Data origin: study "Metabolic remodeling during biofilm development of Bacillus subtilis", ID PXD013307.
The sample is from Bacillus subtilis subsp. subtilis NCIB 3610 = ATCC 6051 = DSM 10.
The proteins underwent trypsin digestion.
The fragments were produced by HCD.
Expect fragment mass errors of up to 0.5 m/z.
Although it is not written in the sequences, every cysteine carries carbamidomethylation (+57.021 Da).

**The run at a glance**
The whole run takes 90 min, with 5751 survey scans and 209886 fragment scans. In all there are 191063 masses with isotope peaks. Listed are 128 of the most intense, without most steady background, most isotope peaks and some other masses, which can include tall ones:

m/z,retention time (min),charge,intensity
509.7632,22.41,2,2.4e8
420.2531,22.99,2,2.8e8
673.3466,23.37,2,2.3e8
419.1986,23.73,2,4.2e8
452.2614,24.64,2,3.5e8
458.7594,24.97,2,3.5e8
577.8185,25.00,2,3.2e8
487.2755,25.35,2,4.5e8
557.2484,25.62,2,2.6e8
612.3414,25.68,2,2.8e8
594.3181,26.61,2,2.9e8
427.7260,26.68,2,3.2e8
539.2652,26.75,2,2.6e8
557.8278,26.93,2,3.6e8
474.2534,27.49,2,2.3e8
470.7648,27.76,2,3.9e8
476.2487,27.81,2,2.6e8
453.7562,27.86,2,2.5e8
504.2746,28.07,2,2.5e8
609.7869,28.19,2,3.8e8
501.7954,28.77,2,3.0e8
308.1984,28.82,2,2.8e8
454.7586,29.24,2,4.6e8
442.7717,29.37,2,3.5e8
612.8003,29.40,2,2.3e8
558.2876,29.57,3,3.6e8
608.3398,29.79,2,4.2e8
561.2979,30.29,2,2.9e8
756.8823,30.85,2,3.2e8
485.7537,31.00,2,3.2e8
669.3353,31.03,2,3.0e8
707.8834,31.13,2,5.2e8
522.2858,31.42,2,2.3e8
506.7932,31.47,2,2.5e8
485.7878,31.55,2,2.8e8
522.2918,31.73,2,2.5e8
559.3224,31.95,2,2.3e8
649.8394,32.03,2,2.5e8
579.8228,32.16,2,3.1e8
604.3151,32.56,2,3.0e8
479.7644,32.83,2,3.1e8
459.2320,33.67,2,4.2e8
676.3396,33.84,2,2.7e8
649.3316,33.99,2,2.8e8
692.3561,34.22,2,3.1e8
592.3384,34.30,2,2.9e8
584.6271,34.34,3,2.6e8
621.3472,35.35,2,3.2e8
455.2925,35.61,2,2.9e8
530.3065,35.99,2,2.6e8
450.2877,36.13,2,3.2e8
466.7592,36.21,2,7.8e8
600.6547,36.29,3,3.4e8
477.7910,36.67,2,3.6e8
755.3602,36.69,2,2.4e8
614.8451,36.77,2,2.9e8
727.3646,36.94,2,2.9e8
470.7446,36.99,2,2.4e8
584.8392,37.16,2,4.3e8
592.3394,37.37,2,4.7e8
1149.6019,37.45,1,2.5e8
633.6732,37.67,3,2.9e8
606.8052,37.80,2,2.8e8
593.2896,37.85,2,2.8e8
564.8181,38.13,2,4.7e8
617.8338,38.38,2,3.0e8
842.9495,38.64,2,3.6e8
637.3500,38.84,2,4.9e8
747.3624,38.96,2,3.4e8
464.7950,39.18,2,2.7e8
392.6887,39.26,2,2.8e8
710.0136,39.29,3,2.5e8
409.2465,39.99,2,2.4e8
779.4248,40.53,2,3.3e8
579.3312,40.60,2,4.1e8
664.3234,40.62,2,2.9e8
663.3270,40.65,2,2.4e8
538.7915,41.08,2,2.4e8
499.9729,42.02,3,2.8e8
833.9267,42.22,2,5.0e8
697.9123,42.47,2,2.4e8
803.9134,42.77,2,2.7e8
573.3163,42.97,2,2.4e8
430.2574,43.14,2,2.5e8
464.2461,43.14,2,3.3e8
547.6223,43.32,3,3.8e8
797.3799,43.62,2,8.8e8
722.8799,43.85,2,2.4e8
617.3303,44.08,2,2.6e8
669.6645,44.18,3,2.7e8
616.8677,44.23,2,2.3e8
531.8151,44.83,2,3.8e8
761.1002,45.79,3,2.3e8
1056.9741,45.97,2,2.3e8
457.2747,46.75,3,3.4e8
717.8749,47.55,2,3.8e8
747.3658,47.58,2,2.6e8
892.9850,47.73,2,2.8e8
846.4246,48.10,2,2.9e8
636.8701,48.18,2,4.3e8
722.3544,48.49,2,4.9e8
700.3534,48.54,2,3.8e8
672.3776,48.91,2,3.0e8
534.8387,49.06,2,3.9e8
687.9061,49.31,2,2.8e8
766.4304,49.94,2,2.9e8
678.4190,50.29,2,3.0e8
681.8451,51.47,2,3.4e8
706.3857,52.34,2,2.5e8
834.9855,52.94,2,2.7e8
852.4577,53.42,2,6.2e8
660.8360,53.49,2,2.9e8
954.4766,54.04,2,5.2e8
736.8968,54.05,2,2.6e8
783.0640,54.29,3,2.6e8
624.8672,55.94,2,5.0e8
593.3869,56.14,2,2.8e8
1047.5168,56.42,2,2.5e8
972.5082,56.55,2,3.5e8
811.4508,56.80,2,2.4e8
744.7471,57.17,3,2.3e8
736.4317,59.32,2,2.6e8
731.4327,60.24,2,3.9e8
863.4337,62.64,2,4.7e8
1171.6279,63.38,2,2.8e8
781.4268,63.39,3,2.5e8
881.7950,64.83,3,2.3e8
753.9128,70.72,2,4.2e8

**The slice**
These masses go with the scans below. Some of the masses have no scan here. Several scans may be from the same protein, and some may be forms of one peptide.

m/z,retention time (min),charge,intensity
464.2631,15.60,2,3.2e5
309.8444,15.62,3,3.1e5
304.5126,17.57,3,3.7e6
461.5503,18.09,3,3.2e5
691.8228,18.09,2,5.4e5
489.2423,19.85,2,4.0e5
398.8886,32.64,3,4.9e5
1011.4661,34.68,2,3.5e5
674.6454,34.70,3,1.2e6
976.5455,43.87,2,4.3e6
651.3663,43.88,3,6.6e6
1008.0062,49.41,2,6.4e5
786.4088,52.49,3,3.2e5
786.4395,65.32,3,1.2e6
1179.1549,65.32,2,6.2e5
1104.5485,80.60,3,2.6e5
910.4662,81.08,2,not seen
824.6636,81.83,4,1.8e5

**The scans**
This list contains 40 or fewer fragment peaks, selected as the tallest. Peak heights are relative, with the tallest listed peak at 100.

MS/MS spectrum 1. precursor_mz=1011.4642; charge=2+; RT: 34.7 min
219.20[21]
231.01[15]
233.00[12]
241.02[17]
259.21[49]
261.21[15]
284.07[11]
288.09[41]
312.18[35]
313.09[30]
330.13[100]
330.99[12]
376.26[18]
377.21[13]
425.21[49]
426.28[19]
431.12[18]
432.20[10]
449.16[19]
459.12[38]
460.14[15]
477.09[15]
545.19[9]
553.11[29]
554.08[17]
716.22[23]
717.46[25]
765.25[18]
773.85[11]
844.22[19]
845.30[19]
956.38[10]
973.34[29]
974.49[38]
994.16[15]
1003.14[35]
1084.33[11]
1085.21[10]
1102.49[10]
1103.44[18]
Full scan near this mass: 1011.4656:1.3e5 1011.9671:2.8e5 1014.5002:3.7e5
Peptide matches:
  EEAFLDTNEEQYQHLR - very strong
Source protein: Uncharacterized protein YunG (yunG, O32136)
Labelled peaks:
mz,ion
231.01,a2
241.02,b2-H2O
259.21,b2
288.09,y2
312.18,b3-H2O
330.13,b3
425.21,y3
426.28,y3 13C
449.16,a4
459.12,b4-H2O
460.14,b4-H2O 13C
477.09,b4
553.11,y4
716.22,y5
844.22,y6
956.38,y7-NH3
973.34,y7
1084.33,y8-H2O
1085.21,y8-H2O 13C
1102.49,y8

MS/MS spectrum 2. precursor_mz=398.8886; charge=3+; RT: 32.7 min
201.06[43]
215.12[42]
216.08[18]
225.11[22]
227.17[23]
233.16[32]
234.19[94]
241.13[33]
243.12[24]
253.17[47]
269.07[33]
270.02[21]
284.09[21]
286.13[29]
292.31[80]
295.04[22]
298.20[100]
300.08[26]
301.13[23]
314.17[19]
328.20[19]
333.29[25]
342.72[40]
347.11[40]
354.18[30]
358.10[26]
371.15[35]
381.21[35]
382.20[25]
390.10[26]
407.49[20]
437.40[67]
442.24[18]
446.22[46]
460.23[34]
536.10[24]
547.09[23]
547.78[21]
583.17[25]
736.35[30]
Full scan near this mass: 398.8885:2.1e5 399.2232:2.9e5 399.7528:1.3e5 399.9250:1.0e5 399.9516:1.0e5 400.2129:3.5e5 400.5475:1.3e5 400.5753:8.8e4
Peptide matches:
  TGYHYILISK - strong
Source protein: Uncharacterized protein YybM (yybM, P37491)
Labelled peaks:
mz,ion
234.19,y2
347.11,y3
437.40,y7 2+
442.24,y4-H2O
460.23,y4
547.09,y9 2+
736.35,y6

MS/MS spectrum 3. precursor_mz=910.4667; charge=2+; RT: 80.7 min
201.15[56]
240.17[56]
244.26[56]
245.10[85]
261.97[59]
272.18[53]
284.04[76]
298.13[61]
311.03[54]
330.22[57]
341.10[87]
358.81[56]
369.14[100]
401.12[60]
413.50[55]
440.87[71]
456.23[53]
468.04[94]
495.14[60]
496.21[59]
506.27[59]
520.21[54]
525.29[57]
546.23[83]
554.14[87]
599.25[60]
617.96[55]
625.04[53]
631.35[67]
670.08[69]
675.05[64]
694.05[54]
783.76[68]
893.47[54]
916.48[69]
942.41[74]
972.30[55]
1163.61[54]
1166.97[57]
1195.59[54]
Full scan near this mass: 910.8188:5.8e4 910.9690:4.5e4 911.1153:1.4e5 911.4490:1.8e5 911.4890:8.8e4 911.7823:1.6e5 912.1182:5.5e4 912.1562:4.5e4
Peptide matches: no peptide assigned

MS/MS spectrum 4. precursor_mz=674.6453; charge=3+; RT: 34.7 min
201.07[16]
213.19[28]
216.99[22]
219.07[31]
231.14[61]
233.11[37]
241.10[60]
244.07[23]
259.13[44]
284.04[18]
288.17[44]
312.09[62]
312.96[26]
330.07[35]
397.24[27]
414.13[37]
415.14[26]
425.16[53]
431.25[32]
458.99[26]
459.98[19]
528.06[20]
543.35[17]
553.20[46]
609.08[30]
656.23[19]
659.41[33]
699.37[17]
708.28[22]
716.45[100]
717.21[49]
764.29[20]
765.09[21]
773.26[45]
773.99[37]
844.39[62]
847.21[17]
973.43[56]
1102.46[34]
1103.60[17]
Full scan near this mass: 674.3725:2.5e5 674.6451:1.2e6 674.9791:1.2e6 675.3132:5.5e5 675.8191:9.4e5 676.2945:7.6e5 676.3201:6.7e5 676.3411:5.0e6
Same neutral mass as scan 1, at another charge and at about the same time. The peaks in common include that scan's b3, y2, y3, y4, y5, y6, y7 and y8.
Peptide matches:
  EEAFLDTNEEQYQHLR - very strong
Source protein: Uncharacterized protein YunG (yunG, O32136)
Labelled peaks:
mz,ion
213.19,y3 2+
231.14,a2
259.13,b2
288.17,y2
312.09,b3-H2O
330.07,b3
425.16,y3
553.20,y4
609.08,y9 2+
659.41,y10 2+
699.37,y5-NH3
708.28,y11-NH3 2+ or y11-H2O 2+
716.45,y5
764.29,y12-H2O 2+
773.26,y12 2+
844.39,y6
847.21,y13 2+
973.43,y7
1102.46,y8
1103.60,y8 13C

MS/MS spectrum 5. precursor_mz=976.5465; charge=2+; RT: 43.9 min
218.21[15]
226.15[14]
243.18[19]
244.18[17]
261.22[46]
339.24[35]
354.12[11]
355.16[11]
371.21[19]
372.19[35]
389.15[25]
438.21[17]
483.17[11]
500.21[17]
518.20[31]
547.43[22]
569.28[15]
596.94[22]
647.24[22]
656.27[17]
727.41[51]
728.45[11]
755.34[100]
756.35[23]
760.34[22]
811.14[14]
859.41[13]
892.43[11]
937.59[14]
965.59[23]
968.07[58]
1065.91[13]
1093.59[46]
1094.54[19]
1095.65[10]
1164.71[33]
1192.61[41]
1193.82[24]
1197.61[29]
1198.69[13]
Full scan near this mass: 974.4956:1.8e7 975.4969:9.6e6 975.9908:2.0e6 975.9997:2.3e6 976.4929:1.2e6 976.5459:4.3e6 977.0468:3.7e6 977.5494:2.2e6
Peptide matches:
  RILGESVPLQVLEEQNK - very strong
Source protein: Septum site-determining protein MinD (minD, Q01464)
Labelled peaks:
mz,ion
243.18,y2-H2O
261.22,y2
355.16,a3
371.21,y3-H2O
389.15,y3
500.21,y4-H2O
518.20,y4
547.43,b10 2+
569.28,b5
596.94,b11 2+
647.24,y5
656.27,b6
727.41,a7
755.34,b7
756.35,b7 13C
760.34,y6
859.41,y7
965.59,b9
1093.59,b10
1094.54,b10 13C
1192.61,b11
1197.61,y10
1198.69,y10 13C

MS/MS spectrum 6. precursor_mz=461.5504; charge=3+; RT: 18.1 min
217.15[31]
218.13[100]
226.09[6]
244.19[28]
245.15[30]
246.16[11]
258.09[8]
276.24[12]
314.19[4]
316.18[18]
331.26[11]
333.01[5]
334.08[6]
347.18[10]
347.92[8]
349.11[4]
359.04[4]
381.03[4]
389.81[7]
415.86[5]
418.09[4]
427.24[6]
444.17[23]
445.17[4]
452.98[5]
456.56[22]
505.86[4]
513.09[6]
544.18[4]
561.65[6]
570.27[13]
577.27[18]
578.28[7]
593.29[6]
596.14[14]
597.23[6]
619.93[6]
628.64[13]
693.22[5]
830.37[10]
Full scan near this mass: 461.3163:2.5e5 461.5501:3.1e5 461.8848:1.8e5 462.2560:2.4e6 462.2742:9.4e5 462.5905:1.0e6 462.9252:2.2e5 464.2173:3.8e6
Peptide matches:
  ASNHGEPIAM[Oxidation]DPK - very strong
Source protein: Septum site-determining protein MinD (minD, Q01464)
Labelled peaks:
mz,ion
244.19,y2
245.15,a3
347.18,b7 2+
570.27,b11 2+
577.27,y5
596.14,b6
597.23,b6 13C
693.22,b7

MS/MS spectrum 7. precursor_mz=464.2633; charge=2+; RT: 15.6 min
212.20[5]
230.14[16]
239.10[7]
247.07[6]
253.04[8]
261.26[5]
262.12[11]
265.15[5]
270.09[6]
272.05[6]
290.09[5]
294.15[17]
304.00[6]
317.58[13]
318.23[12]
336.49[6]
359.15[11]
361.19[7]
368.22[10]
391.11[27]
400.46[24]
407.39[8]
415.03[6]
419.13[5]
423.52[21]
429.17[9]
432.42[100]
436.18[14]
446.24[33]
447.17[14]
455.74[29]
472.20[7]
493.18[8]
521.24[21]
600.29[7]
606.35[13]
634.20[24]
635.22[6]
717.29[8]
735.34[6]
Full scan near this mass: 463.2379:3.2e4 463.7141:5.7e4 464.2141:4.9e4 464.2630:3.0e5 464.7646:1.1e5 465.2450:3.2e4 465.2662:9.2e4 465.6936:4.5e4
Peptide matches:
  IRNHLM[Oxidation]K - strong
Source protein: Septum site-determining protein MinD (minD, Q01464)
Labelled peaks:
mz,ion
253.04,b2-NH3
270.09,b2
294.15,y2
407.39,y3
493.18,a4
521.24,b4
634.20,b5
635.22,b5 13C

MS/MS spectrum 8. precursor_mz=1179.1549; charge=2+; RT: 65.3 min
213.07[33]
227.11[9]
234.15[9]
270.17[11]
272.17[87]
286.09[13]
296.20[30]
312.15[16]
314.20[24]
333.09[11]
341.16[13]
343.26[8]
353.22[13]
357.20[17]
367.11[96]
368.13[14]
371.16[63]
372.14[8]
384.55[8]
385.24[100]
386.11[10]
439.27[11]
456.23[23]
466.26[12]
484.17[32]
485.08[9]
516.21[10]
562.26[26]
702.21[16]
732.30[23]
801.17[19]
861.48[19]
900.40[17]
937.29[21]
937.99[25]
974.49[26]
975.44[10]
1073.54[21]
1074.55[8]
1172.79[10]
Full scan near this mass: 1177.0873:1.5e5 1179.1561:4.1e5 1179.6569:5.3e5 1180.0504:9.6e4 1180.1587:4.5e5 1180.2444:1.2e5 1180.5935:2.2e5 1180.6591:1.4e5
Peptide matches:
  VITAVPVDGFGEVVIEGIGGTISK - strong
Source protein: Membrane protein NfeD2 (nfeD2, O32077)
Labelled peaks:
mz,ion
213.07,b2
234.15,y2
286.09,a3
296.20,b3-H2O
314.20,b3
357.20,a4
367.11,b4-H2O
368.13,b4-H2O 13C
385.24,b4
386.11,b4 13C
456.23,a5
466.26,b5-H2O
484.17,b5
485.08,b5 13C
562.26,y6
732.30,y8
861.48,y9
937.99,y19 2+
974.49,y10
975.44,y10 13C
1073.54,y11
1074.55,y11 13C

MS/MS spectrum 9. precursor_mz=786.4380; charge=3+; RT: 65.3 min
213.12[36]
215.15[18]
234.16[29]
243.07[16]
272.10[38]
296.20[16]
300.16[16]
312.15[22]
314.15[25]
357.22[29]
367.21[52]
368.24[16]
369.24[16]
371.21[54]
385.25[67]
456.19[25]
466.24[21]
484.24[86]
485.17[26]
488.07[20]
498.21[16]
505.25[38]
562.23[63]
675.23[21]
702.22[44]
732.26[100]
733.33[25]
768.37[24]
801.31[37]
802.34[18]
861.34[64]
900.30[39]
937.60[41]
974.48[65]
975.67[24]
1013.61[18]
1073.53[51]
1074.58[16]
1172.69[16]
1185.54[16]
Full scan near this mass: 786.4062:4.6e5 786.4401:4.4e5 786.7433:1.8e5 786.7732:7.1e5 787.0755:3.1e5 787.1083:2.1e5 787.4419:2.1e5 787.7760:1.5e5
Same neutral mass as scan 8, in a different charge state and at about the same time. Recurring here: scan 8's b5, y2, y6, y8, y9, y10, y11 and y19 2+.
Peptide matches:
  VITAVPVDGFGEVVIEGIGGTISK - very strong
Source protein: Membrane protein NfeD2 (nfeD2, O32077)
Labelled peaks:
mz,ion
213.12,b2
234.16,y2
296.20,b3-H2O
314.15,b3
357.22,a4
367.21,b4-H2O
368.24,b4-H2O 13C
385.25,b4
466.24,b5-H2O
484.24,b5
485.17,b5 13C
505.25,y5
562.23,y6
675.23,y7
732.26,y8
733.33,y8 13C
861.34,y9
937.60,y19 2+
974.48,y10
975.67,y10 13C
1013.61,y21-H2O 2+
1073.53,y11
1074.58,y11 13C
1172.69,y12
1185.54,b12

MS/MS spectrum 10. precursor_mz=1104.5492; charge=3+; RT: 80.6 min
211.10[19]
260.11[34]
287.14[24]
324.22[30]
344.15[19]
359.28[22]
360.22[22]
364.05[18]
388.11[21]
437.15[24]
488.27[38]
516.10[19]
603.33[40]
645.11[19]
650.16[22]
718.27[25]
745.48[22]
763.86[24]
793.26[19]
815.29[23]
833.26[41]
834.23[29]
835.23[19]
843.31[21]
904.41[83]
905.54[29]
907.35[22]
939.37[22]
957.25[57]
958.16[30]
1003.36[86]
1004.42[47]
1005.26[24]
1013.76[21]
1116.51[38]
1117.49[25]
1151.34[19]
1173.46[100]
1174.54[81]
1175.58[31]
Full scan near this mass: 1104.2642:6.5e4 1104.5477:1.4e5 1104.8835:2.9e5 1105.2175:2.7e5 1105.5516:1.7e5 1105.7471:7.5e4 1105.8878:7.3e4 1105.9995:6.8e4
Peptide matches:
  NGDTM[Oxidation]DIDEIVQHLSIDLLGIVADDDEVIK - very strong
Source protein: Septum site-determining protein MinD (minD, Q01464)
Labelled peaks:
mz,ion
260.11,y2
287.14,b3
359.28,y3
388.11,b4
488.27,y4
603.33,y5
650.16,b6
718.27,y6
815.29,y7-H2O
833.26,y7
843.31,b15 2+
904.41,y8
905.54,y8 13C
957.25,b17 2+
1003.36,y9
1004.42,y9 13C
1013.76,b18 2+
1116.51,y10
1117.49,y10 13C
1173.46,y11
1174.54,y11 13C

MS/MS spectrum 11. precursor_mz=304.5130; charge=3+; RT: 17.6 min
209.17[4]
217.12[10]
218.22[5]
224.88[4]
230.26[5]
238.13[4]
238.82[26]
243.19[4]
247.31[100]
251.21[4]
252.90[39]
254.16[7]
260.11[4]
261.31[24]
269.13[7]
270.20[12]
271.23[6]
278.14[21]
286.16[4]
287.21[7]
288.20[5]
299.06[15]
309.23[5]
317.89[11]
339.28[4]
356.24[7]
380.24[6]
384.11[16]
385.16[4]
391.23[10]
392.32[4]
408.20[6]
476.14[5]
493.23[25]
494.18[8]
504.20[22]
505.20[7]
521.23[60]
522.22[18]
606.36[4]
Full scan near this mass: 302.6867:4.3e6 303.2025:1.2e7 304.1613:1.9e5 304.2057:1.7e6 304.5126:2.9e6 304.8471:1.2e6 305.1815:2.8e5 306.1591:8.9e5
Against scan 7, the neutral mass is about 15.99 Da lighter. The peaks in common include scan 7's b2 and b4. Moved by the same mass: scan 7's y2 to 278.14, y3 to 391.23.
Peptide matches:
  IRNHLMK - strong
Source protein: Septum site-determining protein MinD (minD, Q01464)
Labelled peaks:
mz,ion
260.11,y2-H2O
261.31,b4 2+
270.20,b2
278.14,y2
317.89,b5 2+
356.24,a3
384.11,b3
385.16,b3 13C
391.23,y3
521.23,b4
522.22,b4 13C

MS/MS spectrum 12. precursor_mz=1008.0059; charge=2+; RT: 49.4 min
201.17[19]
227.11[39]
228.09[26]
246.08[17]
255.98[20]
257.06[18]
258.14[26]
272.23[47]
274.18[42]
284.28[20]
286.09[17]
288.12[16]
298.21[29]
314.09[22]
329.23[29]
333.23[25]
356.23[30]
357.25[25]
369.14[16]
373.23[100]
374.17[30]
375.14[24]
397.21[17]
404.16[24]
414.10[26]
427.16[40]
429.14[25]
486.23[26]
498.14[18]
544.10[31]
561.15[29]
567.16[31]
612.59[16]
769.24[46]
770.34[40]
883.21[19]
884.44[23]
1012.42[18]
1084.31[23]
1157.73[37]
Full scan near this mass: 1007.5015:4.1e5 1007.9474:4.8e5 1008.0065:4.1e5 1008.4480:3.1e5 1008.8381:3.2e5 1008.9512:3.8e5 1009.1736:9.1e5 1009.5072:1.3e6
Peptide matches: no peptide assigned

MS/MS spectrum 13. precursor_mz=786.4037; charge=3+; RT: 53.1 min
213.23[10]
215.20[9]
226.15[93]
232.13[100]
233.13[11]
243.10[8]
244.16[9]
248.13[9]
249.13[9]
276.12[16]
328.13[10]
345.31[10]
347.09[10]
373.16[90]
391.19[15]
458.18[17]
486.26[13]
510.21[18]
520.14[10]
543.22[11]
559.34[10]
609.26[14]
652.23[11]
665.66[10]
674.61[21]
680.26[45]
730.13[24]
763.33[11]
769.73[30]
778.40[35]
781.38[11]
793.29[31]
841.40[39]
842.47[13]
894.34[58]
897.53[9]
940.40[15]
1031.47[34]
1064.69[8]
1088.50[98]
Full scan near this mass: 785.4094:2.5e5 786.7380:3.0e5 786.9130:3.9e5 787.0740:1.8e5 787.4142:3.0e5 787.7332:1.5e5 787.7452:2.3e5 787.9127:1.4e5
Peptide matches: unidentified

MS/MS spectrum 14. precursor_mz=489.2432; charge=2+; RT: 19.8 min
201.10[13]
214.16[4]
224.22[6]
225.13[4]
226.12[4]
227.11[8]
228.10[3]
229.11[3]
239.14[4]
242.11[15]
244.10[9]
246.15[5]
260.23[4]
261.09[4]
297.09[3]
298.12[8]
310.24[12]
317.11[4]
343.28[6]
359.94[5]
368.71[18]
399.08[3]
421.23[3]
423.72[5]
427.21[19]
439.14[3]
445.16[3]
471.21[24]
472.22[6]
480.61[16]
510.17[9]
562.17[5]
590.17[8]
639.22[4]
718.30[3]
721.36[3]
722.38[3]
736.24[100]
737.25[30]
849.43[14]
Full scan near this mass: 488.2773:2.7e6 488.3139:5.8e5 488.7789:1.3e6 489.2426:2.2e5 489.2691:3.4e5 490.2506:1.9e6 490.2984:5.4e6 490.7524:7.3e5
Peptide matches: unknown

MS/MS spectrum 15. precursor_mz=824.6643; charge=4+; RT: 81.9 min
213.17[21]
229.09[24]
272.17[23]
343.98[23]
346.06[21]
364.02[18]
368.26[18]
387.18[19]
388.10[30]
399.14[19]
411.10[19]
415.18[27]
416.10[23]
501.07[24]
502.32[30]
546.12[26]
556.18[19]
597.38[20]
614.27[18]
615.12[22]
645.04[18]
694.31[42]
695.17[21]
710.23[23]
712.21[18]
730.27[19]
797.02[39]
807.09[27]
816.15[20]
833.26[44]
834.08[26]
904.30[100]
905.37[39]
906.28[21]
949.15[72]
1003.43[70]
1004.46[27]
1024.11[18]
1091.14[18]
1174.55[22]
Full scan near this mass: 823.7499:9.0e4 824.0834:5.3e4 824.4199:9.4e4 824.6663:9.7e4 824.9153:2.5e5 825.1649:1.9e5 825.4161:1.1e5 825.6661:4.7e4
Against scan 10, this peptide measures about 16.00 Da lighter. The peaks in common include scan 10's b4, y7, y8 and y9. Shifted by that mass, divided by the ion's charge: scan 10's b17 2+ to 949.15.
Peptide matches:
  NGDTMDIDEIVQHLSIDLLGIVADDDEVIK - weak
Source protein: Septum site-determining protein MinD (minD, Q01464), if the peptide is right
Labelled peaks:
mz,ion
388.10,b4
501.07,b5-H2O
502.32,y9 2+
730.27,b7-NH3
833.26,y7
834.08,y7 13C
904.30,y8
905.37,y8 13C
949.15,b17 2+
1003.43,y9
1004.46,y9 13C

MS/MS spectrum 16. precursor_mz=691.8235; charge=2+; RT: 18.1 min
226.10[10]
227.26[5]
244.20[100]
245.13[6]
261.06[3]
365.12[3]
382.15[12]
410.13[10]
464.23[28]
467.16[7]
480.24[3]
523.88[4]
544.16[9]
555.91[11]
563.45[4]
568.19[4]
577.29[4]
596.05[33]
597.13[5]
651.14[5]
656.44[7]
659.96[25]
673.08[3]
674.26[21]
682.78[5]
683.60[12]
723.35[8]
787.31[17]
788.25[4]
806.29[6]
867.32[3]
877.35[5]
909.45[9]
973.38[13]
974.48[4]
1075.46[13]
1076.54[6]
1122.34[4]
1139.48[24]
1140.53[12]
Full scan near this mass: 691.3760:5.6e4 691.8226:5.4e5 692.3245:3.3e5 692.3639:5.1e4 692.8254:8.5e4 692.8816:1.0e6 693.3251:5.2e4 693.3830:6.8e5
Same neutral mass as scan 6, at another charge and at about the same time. The peaks in common include that scan's b6, y2 and y5.
Peptide matches:
  ASNHGEPIAM[Oxidation]DPK - very strong
Source protein: Septum site-determining protein MinD (minD, Q01464)
Labelled peaks:
mz,ion
226.10,y2-H2O
244.20,y2
382.15,a4
410.13,b4
467.16,b5
555.91,y10 2+
568.19,a6
577.29,y5
596.05,b6
597.13,b6 13C
656.44,y12 2+
682.78,parent-H2O 2+
683.60,parent-NH3 2+
787.31,y7
806.29,b8
877.35,b9
973.38,y9
974.48,y9 13C
1122.34,b11-NH3
1139.48,b11
1140.53,b11 13C

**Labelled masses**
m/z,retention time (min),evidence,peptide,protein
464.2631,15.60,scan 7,IRNHLM[Oxidation]K,minD
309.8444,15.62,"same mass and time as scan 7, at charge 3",IRNHLM[Oxidation]K,minD
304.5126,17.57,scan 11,IRNHLMK,minD
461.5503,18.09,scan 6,ASNHGEPIAM[Oxidation]DPK,minD
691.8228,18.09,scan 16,ASNHGEPIAM[Oxidation]DPK,minD
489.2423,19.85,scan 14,unknown,-
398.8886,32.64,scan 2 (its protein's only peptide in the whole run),TGYHYILISK,yybM (rests on one peptide)
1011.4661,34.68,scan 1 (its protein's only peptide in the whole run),EEAFLDTNEEQYQHLR,yunG (rests on one peptide)
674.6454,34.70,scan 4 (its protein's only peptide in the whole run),EEAFLDTNEEQYQHLR,yunG (rests on one peptide)
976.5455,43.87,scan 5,RILGESVPLQVLEEQNK,minD
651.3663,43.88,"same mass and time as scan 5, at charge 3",RILGESVPLQVLEEQNK,minD
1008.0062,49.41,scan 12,unknown,-
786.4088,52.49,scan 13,unknown,-
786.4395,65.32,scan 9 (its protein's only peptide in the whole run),VITAVPVDGFGEVVIEGIGGTISK,nfeD2 (rests on one peptide)
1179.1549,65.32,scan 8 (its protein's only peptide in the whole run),VITAVPVDGFGEVVIEGIGGTISK,nfeD2 (rests on one peptide)
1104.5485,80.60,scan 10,NGDTM[Oxidation]DIDEIVQHLSIDLLGIVADDDEVIK,minD
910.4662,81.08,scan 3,unknown,-
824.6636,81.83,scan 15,NGDTMDIDEIVQHLSIDLLGIVADDDEVIK (uncertain),"minD, if the peptide is right"

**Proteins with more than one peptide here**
- Scans 5, 6, 7, 10, 11 and 16: 4 peptides of Septum site-determining protein MinD (minD, Q01464). These scans cover residues 176-225 and 238-254 of its 268 residues. Scan 15 may belong here too.